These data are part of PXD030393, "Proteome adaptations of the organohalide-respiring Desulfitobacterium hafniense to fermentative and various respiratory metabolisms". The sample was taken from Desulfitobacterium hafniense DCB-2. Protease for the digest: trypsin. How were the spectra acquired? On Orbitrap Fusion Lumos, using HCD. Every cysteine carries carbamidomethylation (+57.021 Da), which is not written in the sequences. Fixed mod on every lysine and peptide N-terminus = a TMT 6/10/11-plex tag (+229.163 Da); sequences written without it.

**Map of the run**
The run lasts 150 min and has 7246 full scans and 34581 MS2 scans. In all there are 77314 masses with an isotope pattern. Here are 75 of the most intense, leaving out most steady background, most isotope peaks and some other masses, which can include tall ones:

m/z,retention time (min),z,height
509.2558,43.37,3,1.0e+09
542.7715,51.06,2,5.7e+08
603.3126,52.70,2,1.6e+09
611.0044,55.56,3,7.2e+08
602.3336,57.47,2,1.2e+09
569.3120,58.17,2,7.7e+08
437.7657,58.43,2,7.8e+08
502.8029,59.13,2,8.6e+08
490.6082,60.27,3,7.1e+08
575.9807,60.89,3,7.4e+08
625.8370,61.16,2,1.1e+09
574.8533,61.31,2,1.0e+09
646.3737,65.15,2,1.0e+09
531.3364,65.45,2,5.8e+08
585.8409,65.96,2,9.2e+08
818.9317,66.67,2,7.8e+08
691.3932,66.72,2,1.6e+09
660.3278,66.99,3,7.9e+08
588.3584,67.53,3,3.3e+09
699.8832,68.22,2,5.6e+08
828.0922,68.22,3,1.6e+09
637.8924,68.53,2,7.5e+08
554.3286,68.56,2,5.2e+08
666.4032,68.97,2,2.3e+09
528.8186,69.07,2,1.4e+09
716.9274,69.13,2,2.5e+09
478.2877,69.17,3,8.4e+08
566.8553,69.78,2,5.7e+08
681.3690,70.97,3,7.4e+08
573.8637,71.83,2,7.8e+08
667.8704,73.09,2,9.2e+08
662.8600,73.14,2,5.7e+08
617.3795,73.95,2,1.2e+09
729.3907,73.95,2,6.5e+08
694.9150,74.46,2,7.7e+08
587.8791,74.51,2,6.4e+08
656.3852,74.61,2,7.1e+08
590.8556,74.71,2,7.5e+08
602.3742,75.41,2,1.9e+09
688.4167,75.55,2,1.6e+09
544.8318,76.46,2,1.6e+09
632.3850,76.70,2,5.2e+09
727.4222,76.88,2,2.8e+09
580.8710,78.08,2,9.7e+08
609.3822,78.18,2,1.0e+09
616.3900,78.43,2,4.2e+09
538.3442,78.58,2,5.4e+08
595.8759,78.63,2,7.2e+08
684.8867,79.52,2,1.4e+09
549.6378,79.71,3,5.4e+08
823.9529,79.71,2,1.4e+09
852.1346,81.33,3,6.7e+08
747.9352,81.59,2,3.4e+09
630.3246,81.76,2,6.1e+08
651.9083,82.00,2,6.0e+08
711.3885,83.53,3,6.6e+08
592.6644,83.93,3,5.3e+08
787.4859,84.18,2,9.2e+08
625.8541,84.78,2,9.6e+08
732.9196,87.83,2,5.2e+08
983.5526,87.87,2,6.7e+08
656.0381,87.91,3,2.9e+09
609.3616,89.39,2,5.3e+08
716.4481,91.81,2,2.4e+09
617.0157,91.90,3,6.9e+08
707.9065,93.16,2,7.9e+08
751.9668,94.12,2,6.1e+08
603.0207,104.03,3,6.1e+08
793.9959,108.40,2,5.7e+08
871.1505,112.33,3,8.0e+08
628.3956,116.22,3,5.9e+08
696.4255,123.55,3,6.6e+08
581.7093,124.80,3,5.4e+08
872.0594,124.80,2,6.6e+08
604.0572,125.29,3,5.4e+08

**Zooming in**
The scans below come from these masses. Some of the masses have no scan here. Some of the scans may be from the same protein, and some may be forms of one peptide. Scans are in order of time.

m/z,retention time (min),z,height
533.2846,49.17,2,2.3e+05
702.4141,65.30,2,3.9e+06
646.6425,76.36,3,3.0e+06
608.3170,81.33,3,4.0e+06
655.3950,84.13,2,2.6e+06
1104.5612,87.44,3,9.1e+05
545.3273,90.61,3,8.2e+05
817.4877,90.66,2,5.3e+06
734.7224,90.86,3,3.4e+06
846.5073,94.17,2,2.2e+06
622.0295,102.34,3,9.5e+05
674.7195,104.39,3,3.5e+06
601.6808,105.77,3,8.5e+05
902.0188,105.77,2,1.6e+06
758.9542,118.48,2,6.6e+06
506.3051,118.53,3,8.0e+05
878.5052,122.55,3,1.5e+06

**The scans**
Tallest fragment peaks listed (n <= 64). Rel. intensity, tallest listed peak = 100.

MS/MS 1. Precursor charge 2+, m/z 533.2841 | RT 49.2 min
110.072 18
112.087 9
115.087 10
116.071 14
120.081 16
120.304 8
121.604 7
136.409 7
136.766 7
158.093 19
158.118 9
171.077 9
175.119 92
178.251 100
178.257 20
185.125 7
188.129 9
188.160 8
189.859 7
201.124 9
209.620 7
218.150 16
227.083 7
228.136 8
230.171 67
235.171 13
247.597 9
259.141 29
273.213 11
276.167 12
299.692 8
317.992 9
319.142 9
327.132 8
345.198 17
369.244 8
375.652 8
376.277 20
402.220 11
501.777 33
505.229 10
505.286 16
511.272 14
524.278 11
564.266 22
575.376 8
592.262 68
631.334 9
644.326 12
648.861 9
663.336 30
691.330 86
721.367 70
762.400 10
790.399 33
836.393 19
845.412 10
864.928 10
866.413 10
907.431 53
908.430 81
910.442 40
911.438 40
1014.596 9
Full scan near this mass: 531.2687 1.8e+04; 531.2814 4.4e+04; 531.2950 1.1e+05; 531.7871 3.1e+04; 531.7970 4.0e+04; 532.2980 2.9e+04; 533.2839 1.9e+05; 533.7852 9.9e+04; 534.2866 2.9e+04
Ion assignments:
y1 175.119
b4 691.330
y6 721.367
b3 592.262
tag ion 230.171
b5 790.399
a4 663.336
y2-NH3 259.141
a3 564.266
y1-NH3 158.093
b1 345.198
y2 276.167
prec-H2O++ 524.278
a5 762.400
b2 505.229
immonium R-NH3 112.087
Proposed sequence: DCSVVTR
Posterior probability: 0.80
Alternatives: other, probability 0.20
From: ATP-dependent helicase/deoxyribonuclease subunit B (addB, B8FXD8), if the peptide is right

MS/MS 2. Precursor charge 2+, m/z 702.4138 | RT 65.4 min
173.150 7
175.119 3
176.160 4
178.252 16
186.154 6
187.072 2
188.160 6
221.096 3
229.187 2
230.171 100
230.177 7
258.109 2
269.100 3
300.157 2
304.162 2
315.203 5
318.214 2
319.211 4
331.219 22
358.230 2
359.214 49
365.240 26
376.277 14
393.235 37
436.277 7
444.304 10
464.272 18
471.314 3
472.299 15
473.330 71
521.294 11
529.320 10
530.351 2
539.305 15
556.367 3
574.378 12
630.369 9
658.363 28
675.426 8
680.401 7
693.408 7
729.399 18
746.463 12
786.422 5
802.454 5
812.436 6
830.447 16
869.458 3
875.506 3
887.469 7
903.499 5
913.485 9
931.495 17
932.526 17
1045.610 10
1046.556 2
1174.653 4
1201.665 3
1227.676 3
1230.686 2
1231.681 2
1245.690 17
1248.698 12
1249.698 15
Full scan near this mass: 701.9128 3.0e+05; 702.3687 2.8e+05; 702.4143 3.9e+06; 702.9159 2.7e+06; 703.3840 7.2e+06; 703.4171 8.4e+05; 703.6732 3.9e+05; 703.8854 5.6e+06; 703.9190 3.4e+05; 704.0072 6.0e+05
Ion assignments:
tag ion 230.171
y2 473.330
b1 359.214
b4 658.363
a1 331.219
b5 729.399
b7 931.495
y7 932.526
b6 830.447
b2 472.299
y1 376.277
y5 746.463
y3 574.378
b3 529.320
a2 444.304
y8 1045.610
a4 630.369
b7-H2O 913.485
y4 675.426
prec-H2O++ 693.408
b6-H2O 812.436
a7 903.499
a6 802.454
y6 875.506
y3-H2O 556.367
internal GE 187.072
internal GEA 258.109
internal IGE 300.157
Proposed sequence: EIGEATTPK
Posterior probability: 0.99
From: TIGR02678 family protein (Dhaf_2034, B8FRF6)

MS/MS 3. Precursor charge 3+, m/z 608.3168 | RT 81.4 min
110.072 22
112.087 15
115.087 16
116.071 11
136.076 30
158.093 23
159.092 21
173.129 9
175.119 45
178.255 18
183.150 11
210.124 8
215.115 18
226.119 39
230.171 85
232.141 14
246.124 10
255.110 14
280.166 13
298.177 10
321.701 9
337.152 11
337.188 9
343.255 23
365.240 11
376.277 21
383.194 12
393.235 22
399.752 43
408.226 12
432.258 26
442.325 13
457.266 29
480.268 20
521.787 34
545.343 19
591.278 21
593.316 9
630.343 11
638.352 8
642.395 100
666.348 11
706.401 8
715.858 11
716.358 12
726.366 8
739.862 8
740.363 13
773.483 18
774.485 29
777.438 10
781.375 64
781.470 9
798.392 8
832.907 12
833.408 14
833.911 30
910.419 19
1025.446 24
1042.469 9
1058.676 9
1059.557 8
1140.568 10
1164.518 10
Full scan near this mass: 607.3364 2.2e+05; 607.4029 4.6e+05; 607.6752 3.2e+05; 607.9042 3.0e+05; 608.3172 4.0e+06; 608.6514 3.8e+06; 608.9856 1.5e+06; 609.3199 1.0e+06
Ion assignments:
y6 642.395
tag ion 230.171
b4 781.375
y1 175.119
y7++ 399.752
y9++ 521.787
immonium Y 136.076
y8++ 457.266
y4 432.258
b6 1025.446
y1-NH3 158.093
b1 393.235
immonium W 159.092
b7++ 591.278
b2 480.268
b5 910.419
y5 545.343
y2-NH3 215.115
immonium R-NH3 112.087
y2 232.141
internal PLS-H2O 280.166
b10++ isotope 740.363
y12++ isotope 716.358
a1 365.240
b3 666.348
y12++ 715.858
y10-NH3 1140.568
internal PLS 298.177
b7-NH3 1164.518
y6++ 321.701
y7-NH3 781.470
a3 638.352
b10++ 739.862
Proposed sequence: YSWDEDRPLSIGR
Posterior probability: 0.99
From: Probable glycine dehydrogenase (decarboxylating) subunit 2 (gcvPB, B8FT30)

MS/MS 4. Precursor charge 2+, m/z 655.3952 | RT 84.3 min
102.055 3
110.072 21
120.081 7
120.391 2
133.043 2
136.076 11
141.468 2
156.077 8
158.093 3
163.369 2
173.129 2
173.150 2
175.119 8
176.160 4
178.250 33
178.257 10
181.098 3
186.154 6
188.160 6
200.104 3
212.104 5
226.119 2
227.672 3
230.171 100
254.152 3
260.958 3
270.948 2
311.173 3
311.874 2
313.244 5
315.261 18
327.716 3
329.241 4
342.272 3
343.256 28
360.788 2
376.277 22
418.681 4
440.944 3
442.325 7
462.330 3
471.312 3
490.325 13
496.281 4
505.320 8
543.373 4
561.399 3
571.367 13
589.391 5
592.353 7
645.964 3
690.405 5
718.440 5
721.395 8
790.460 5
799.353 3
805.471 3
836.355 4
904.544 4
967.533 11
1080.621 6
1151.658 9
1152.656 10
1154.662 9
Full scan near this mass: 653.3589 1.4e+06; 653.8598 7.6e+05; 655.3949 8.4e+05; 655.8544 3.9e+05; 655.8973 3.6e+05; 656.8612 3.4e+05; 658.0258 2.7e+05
Ion assignments:
tag ion 230.171
b1 343.256
y1 376.277
a1 315.261
b2 490.325
y6 967.533
y4 721.395
y2 505.320
y3 592.353
immonium F 120.081
b3 589.391
b4 718.440
a3 561.399
a2 462.330
b5 805.471
immonium E 102.055
Proposed sequence: LFVESEK
Posterior probability: 0.99
From: histidine kinase (Dhaf_4625, B8FXM5)

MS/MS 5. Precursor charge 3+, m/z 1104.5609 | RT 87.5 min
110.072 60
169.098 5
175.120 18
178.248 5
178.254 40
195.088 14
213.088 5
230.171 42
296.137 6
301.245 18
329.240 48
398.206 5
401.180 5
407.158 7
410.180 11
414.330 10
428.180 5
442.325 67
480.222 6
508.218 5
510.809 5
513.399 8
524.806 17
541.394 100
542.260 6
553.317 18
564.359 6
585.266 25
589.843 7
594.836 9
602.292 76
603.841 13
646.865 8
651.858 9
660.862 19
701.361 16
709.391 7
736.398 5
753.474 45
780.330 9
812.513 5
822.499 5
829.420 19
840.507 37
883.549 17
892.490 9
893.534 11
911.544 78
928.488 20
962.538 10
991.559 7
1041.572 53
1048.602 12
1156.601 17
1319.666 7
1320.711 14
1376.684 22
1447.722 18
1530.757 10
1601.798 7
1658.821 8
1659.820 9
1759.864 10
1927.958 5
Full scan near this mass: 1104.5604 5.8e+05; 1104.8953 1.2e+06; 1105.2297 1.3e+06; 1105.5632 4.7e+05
Ion assignments:
b3 541.394
b7 911.544
y5 602.292
b2 442.325
immonium H 110.072
y9 1041.572
b1 329.240
b5 753.474
tag ion 230.171
b6 840.507
y5-NH3 585.266
y12 1376.684
y8 928.488
y7 829.420
b11++ 660.862
a1 301.245
b9++ 553.317
y13 1447.722
y1 175.120
a7 883.549
y10 1156.601
b8++ 524.806
y6 701.361
internal HG 195.088
b11 1320.711
b10++ 603.841
b8 1048.602
b7-H2O 893.534
internal HGTN 410.180
y17-CH4SO 1759.864
a2 414.330
y14-CH4SO 1530.757
y16-CH4SO isotope 1659.820
b10-H2O++ 594.836
b11-H2O++ 651.858
a3 513.399
y16-CH4SO 1658.821
y11 1319.666
internal AGYD 407.158
b12++ 709.391
y15-CH4SO 1601.798
internal SAH 296.137
internal PDSAH 508.218
b6-H2O 822.499
internal PSNE 428.180
a6 812.513
b13-NH3++ 736.398
internal PA 169.098
internal VPSN 398.206
internal PD 213.088
y19-CH4SO 1927.958
y3-NH3 401.180
Proposed sequence: VIVPDSAHGTNPATGAM(ox)AGYDIVQVPSNER
Posterior probability: 0.99
From: Probable glycine dehydrogenase (decarboxylating) subunit 2 (gcvPB, B8FT30)

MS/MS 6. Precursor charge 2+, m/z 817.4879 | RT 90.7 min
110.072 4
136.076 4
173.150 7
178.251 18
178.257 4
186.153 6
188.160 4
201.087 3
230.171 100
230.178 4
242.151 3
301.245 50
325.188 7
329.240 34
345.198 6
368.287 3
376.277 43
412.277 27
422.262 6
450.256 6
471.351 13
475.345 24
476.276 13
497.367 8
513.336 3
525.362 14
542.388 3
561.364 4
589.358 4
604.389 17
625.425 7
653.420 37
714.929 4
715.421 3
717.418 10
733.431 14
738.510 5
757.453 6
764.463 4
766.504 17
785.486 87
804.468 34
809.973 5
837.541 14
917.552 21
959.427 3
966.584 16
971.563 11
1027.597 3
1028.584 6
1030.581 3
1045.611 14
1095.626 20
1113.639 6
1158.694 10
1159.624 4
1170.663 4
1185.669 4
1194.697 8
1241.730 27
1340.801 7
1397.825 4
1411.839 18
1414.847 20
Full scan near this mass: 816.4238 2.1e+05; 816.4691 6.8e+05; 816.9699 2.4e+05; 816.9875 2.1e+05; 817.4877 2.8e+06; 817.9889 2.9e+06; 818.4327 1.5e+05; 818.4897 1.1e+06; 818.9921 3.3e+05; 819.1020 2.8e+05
Ion assignments:
tag ion 230.171
prec-CH4SO++ 785.486
a1 301.245
y1 376.277
b4-CH4SO 653.420
y5 804.468
b1 329.240
b2-CH4SO 412.277
y9-CH4SO 1241.730
y2 475.345
y6 917.552
b8-CH4SO 1095.626
b5-CH4SO 766.504
y3 604.389
b7-CH4SO 966.584
b6-CH4SO 837.541
y7 1045.611
y4 733.431
b3-CH4SO 525.362
b2 476.276
b4 717.418
y8 1158.694
b9-CH4SO 1194.697
y7-NH3 1028.584
b3 589.358
a3 561.364
b8 1159.624
y7-H2O 1027.597
y4-H2O 715.421
b7 1030.581
Proposed sequence: VM(ox)IQIAEEVK
Posterior probability: 0.99
From: Probable glycine dehydrogenase (decarboxylating) subunit 2 (gcvPB, B8FT30)

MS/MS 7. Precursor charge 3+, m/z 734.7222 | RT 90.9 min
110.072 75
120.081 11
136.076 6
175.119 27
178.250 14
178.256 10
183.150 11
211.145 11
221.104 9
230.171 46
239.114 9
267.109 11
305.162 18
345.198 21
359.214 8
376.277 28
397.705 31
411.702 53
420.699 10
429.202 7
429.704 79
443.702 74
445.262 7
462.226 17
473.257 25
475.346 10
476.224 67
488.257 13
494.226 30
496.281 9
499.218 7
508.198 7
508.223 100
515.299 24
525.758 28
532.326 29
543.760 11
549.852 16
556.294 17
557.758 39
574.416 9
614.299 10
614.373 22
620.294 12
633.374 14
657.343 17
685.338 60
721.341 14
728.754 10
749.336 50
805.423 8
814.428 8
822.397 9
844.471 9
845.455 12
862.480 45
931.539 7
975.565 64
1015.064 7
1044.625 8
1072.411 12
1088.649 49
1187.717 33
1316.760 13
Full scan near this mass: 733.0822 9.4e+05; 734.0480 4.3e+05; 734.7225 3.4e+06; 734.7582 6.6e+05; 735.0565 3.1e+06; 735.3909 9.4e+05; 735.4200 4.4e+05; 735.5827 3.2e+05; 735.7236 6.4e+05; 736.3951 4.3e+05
Ion assignments:
b6++ 508.223
immonium H 110.072
b5++ 443.702
y8 975.565
b4-CH4SO 685.338
b4 749.336
y9 1088.649
tag ion 230.171
y7 862.480
b7++ 557.758
y10 1187.717
y4 532.326
y1 175.119
b2 473.257
y4-NH3 515.299
b1 345.198
y2-NH3 305.162
b3-CH4SO 556.294
y5 633.374
a4 721.341
y11 1316.760
b3 620.294
y7-NH3 845.455
immonium F 120.081
internal PL 211.145
internal EH 267.109
internal PL-CO 183.150
b8++ 614.299
y7-H2O 844.471
b5-CH4SO 822.397
internal EH-CO 239.114
a2 445.262
b6-H2O++ 499.218
Proposed sequence: DQM(ox)EHEVLLQTTPLFR
Posterior probability: 0.99
From: TIGR02678 family protein (Dhaf_2034, B8FRF6)

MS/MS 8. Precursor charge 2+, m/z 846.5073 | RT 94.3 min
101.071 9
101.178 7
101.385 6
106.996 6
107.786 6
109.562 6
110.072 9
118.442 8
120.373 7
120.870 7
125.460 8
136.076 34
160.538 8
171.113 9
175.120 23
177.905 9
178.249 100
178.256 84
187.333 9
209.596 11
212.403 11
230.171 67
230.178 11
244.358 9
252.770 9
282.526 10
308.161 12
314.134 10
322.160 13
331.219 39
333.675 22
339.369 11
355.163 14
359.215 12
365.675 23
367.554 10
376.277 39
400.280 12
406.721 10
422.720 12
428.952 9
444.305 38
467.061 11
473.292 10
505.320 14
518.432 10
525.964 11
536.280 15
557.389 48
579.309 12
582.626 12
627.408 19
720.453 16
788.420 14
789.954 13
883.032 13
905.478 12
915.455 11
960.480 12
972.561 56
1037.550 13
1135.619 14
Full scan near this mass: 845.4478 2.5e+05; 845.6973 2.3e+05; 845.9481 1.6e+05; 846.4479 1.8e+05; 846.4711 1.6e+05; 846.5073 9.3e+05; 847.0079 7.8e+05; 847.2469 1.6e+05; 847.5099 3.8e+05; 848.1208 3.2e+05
Ion assignments:
tag ion 230.171
y6 972.561
b3 557.389
y1 376.277
b1 331.219
b2 444.305
immonium Y 136.076
b4 720.453
y2 505.320
y7 1135.619
internal PEQ 355.163
immonium Q 101.071
Proposed sequence: TLLYPEQLEK
Posterior probability: 0.80
Alternatives: other, probability 0.20
From: ATP-dependent helicase/deoxyribonuclease subunit B (addB, B8FXD8), if the peptide is right

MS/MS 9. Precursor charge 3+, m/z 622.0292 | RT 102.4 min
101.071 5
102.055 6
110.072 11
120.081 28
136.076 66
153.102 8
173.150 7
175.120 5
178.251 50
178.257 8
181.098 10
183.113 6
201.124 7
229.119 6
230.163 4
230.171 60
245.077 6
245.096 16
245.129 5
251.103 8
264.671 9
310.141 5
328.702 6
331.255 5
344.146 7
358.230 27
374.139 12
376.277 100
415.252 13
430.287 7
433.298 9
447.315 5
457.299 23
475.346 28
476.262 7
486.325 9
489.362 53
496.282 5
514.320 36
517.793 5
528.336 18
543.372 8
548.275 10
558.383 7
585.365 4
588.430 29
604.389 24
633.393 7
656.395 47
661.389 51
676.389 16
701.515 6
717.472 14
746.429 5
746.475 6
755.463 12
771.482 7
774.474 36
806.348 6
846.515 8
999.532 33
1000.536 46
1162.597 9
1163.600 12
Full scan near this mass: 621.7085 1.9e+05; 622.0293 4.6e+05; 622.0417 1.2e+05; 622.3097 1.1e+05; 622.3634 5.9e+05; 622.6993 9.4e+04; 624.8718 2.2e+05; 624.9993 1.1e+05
Ion assignments:
y1 376.277
tag ion 230.171
b4 661.389
b5 774.474
b3 514.320
immonium F 120.081
y2 475.346
b1 358.230
y3 604.389
y4 717.472
b2 415.252
internal PM(ox)E 374.139
a3 486.325
y5 846.515
a4 633.393
immonium E 102.055
a5 746.475
immonium Q 101.071
Proposed sequence: QGVFLPM(ox)ELEVK
Posterior probability: 0.99
From: ATP-dependent helicase/deoxyribonuclease subunit B (addB, B8FXD8)

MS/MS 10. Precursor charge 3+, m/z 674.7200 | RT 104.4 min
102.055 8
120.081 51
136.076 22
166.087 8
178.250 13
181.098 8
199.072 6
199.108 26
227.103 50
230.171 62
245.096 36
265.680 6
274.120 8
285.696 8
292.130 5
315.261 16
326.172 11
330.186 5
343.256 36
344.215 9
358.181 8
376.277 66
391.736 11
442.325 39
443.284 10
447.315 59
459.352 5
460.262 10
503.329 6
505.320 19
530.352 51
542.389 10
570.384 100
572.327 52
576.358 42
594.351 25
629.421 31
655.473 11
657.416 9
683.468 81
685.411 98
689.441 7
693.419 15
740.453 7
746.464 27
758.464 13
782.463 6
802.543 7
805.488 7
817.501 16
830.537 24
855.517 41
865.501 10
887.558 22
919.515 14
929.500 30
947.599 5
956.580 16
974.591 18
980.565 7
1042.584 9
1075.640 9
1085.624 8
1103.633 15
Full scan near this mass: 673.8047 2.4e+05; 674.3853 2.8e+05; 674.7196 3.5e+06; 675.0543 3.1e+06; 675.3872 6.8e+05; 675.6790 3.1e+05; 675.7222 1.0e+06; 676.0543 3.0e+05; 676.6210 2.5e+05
Ion assignments:
b3 570.384
b4 683.468
y1 376.277
tag ion 230.171
y2 447.315
y3-CH4SO 530.352
immonium F 120.081
internal EP 227.103
y6-CH4SO 855.517
b2 442.325
b1 343.256
y4-CH4SO 629.421
internal EP-CO 199.108
y3 594.351
b5 830.537
b6 887.558
b7 974.591
b7-H2O 956.580
a1 315.261
b8 1103.633
y4 693.419
y6 919.515
y5-CH4SO 758.464
internal PEV 326.172
a4 655.473
y6++ 460.262
a3 542.389
a8 1075.640
internal FGS-H2O 274.120
immonium E 102.055
b8-H2O 1085.624
a5 802.543
internal FGS 292.130
Proposed sequence: IVQLFGSEPEVM(ox)AK
Posterior probability: 0.99
From: tRNA-dihydrouridine synthase (Dhaf_0161, B8FZE6)

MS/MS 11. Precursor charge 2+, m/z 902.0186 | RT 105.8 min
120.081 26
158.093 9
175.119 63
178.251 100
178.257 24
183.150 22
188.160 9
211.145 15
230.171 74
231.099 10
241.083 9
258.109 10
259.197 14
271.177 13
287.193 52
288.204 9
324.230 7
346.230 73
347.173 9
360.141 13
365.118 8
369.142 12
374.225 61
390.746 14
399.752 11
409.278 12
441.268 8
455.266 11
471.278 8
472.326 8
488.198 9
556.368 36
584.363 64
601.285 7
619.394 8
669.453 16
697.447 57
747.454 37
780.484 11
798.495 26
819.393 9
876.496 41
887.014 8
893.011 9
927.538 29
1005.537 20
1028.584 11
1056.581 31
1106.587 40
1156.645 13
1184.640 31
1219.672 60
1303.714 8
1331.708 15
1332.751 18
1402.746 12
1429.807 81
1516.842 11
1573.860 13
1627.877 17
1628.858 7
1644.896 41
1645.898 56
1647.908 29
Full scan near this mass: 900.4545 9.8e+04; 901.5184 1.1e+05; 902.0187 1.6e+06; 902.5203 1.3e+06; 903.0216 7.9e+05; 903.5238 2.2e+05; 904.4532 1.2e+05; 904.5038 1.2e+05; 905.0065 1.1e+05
Ion assignments:
y12 1429.807
tag ion 230.171
a2 346.230
b4 584.363
y1 175.119
b2 374.225
y10 1219.672
b5 697.447
b1 287.193
y7 876.496
y9 1106.587
y6 747.454
a4 556.368
b9 1184.640
b8 1056.581
b7 927.538
b6 798.495
immonium F 120.081
internal PI-CO 183.150
y8 1005.537
y11 1332.751
a5 669.453
b10 1331.708
internal PI 211.145
a1 259.197
a9 1156.645
y2-NH3 271.177
internal TEE 360.141
b11 1402.746
y13 1516.842
b6-H2O 780.484
a8 1028.584
internal TE 231.099
internal EQ 258.109
y1-NH3 158.093
internal TEEQ 488.198
prec-H2O++ 893.011
internal QFA 347.173
y2 288.204
a10 1303.714
y4 472.326
b3 471.278
y5 619.394
internal PIL 324.230
Proposed sequence: GSPILTEEQFALLR
Posterior probability: 0.99
From: ATP-dependent helicase/deoxyribonuclease subunit B (addB, B8FXD8)

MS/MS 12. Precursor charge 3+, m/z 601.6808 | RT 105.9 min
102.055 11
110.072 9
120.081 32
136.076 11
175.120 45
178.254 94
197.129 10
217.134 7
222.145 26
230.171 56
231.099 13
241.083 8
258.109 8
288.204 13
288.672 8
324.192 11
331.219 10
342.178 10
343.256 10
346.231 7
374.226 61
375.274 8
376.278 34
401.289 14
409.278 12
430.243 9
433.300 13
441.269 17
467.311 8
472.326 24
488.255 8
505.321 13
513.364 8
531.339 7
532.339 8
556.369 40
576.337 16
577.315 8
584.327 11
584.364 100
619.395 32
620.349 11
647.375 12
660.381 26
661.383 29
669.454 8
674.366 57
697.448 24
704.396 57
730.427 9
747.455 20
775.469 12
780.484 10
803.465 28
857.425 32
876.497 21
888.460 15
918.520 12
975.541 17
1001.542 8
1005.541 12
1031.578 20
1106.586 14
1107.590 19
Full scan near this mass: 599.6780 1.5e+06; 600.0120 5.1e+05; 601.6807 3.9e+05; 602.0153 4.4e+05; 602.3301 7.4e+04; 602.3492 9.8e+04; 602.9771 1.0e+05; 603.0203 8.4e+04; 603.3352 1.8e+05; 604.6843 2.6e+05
The same neutral mass as scan 11, in a different charge state and at about the same time. Shared peaks include that scan's y1, y2, y4, y5, y6, y7, y8 and y9.
Ion assignments:
b4 584.364
b2 374.226
tag ion 230.171
y1 175.120
a4 556.369
y5 619.395
immonium F 120.081
y4 472.326
b5 697.448
y7 876.497
y6 747.455
y9 isotope 1107.590
y3 401.289
y9 1106.586
y2 288.204
y8 1005.541
immonium E 102.055
b6-H2O 780.484
y7-NH3++ 430.243
y6-NH3 730.427
a5 669.454
a2 346.231
Proposed sequence: GSPILTEEQFALLR
Posterior probability: 0.99
From: ATP-dependent helicase/deoxyribonuclease subunit B (addB, B8FXD8)

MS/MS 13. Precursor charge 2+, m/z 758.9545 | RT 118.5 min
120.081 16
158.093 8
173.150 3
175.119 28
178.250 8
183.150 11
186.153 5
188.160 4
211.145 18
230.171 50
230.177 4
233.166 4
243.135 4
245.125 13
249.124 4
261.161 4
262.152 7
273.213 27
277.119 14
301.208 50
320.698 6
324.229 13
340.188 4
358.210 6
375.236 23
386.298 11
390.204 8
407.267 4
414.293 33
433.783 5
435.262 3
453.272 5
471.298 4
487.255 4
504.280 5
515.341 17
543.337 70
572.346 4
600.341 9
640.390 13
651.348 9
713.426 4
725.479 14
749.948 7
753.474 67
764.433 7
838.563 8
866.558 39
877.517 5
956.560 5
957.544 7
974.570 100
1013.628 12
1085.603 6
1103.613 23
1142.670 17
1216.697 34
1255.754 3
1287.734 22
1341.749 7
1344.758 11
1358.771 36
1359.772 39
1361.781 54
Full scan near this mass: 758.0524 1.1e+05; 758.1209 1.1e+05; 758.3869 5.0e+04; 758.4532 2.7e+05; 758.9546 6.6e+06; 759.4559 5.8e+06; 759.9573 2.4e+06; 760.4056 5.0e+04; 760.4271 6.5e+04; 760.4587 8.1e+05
Ion assignments:
y8 974.570
b3 543.337
b5 753.474
tag ion 230.171
b1 301.208
b6 866.558
y10 1216.697
b2 414.293
y1 175.119
a1 273.213
y9 1103.613
y3 375.236
internal PL 211.145
b8 1142.670
a3 515.341
immonium F 120.081
internal FE 277.119
a5 725.479
y2-NH3 245.125
b4 640.390
internal PLI 324.229
b7 1013.628
a2 386.298
internal PL-CO 183.150
y10-NH3++ 600.341
y5 651.348
y1-NH3 158.093
a6 838.563
internal IFE 390.204
y6 764.433
prec-H2O++ 749.948
y2 262.152
y8-NH3 957.544
y3-NH3 358.210
y9-H2O 1085.603
internal LEPL 453.272
y8-H2O 956.560
y4 504.280
y7 877.517
internal PLIFEL 713.426
internal LEP 340.188
internal LE 243.135
internal IF 261.161
internal FE-CO 249.124
internal PLIF 471.298
internal IF-CO 233.166
y4-NH3 487.255
b9 1255.754
Proposed sequence: ALEPLIFELSR
Posterior probability: 0.99
From: Probable glycine dehydrogenase (decarboxylating) subunit 2 (gcvPB, B8FT30)

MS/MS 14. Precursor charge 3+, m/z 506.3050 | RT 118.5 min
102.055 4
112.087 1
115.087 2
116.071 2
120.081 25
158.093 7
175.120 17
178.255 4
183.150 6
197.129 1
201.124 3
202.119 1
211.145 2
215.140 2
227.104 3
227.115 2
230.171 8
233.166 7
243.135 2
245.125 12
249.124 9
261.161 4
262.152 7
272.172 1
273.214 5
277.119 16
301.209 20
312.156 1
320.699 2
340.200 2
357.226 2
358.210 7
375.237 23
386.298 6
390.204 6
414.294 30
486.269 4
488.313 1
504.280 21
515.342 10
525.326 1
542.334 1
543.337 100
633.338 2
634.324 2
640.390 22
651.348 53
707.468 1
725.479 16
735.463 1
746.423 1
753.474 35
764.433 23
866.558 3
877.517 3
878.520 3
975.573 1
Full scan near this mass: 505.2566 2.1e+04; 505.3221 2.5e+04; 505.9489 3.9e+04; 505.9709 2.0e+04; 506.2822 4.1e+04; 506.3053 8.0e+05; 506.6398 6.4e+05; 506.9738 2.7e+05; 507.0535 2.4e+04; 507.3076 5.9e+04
The same neutral mass as scan 13, at another charge and at about the same time. Recurring here: scan 13's b6, y1, y2, y3, y4, y5, y6 and y7.
Ion assignments:
b3 543.337
y5 651.348
b5 753.474
b2 414.294
immonium F 120.081
y3 375.237
y6 764.433
b4 640.390
y4 504.280
b1 301.209
y1 175.120
internal FE 277.119
a5 725.479
y2-NH3 245.125
a3 515.342
internal FE-CO 249.124
tag ion 230.171
y2 262.152
y1-NH3 158.093
y3-NH3 358.210
internal IF-CO 233.166
internal PL-CO 183.150
a2 386.298
internal IFE 390.204
a1 273.214
y4-H2O 486.269
internal IF 261.161
immonium E 102.055
b6 866.558
internal EP 227.104
y7 877.517
internal LS 201.124
internal PL 211.145
internal LE-CO 215.140
y5-H2O 633.338
y5-NH3 634.324
y3-H2O 357.226
internal LE 243.135
b5-H2O 735.463
b3-H2O 525.326
y6-H2O 746.423
immonium R-NH3 112.087
Proposed sequence: ALEPLIFELSR
Posterior probability: 0.99
From: Probable glycine dehydrogenase (decarboxylating) subunit 2 (gcvPB, B8FT30)

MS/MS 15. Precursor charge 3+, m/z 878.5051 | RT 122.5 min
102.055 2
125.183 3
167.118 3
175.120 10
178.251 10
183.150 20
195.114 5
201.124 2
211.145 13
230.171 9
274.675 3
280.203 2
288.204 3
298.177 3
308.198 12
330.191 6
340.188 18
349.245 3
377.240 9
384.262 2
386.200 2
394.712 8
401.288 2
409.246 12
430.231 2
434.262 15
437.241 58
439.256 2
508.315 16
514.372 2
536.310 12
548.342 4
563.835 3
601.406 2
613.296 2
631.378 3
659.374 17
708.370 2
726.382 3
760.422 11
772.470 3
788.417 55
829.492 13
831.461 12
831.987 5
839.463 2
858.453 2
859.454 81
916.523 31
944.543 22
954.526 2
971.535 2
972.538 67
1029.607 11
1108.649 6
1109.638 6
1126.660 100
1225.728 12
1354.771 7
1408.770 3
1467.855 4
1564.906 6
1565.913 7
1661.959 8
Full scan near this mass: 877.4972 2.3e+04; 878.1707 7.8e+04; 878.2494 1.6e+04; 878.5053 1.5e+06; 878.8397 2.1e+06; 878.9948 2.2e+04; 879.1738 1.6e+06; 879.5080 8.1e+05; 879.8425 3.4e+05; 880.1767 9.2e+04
Ion assignments:
y11 1126.660
b6 859.454
b7 972.538
internal PPLE 437.241
b5 788.417
y9 916.523
a7 944.543
internal LP-CO 183.150
internal PLE 340.188
b4 659.374
b2 434.262
internal LP 211.145
y8 829.492
a6 831.461
y12 1225.728
internal LPP 308.198
internal PPLEV 536.310
y10 1029.607
a5 760.422
y1 175.120
tag ion 230.171
b1 377.240
y16 1661.959
y15 isotope 1565.913
y13 1354.771
y11-H2O 1108.649
y15 1564.906
y11-NH3 1109.638
internal PP 195.114
y14 1467.855
internal PP-CO 167.118
y7 772.470
a4 631.378
a1 349.245
internal PLS 298.177
b11 1408.770
y2 288.204
y11++ 563.835
y3 401.288
immonium E 102.055
internal PLEV 439.256
y3-NH3 384.262
b7-H2O 954.526
y5 601.406
internal LS 201.124
y4 514.372
Proposed sequence: FGPQEALPPLEVPLSGGNSLLLR
Posterior probability: 0.99
From: ATP-dependent helicase/deoxyribonuclease subunit B (addB, B8FXD8)

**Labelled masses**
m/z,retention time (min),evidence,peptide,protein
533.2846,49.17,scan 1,DCSVVTR (uncertain),"addB, if the peptide is right"
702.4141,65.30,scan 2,EIGEATTPK,TIGR02678 family protein (B8FRF6)
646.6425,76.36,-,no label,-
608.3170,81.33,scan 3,YSWDEDRPLSIGR,gcvPB
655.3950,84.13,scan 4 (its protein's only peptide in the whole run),LFVESEK,histidine kinase (B8FXM5) (rests on one peptide)
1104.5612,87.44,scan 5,VIVPDSAHGTNPATGAM(ox)AGYDIVQVPSNER,gcvPB
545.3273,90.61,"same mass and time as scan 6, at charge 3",VM(ox)IQIAEEVK,gcvPB
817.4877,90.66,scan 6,VM(ox)IQIAEEVK,gcvPB
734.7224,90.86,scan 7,DQM(ox)EHEVLLQTTPLFR,TIGR02678 family protein (B8FRF6)
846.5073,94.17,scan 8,TLLYPEQLEK (uncertain),"addB, if the peptide is right"
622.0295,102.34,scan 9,QGVFLPM(ox)ELEVK,addB
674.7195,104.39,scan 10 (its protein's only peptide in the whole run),IVQLFGSEPEVM(ox)AK,tRNA-dihydrouridine synthase (B8FZE6) (rests on one peptide)
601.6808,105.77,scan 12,GSPILTEEQFALLR,addB
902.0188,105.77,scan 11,GSPILTEEQFALLR,addB
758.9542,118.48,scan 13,ALEPLIFELSR,gcvPB
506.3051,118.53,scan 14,ALEPLIFELSR,gcvPB
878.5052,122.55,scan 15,FGPQEALPPLEVPLSGGNSLLLR,addB

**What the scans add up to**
- Scans 2 and 7: 2 peptides of TIGR02678 family protein (Dhaf_2034, B8FRF6). These scans cover residues 157-172 and 198-206 of its 384 residues.
- Scans 3, 5, 6, 13 and 14: 4 peptides of Probable glycine dehydrogenase (decarboxylating) subunit 2 (gcvPB, B8FT30). These scans cover residues 3-13, 165-194, 311-323 and 443-452 of its 487 residues.
- Scans 9, 11, 12 and 15: 3 peptides of ATP-dependent helicase/deoxyribonuclease subunit B (addB, B8FXD8). These scans cover residues 891-925 and 1081-1094 of its 1218 residues. Scans 1 and 8 may belong here too.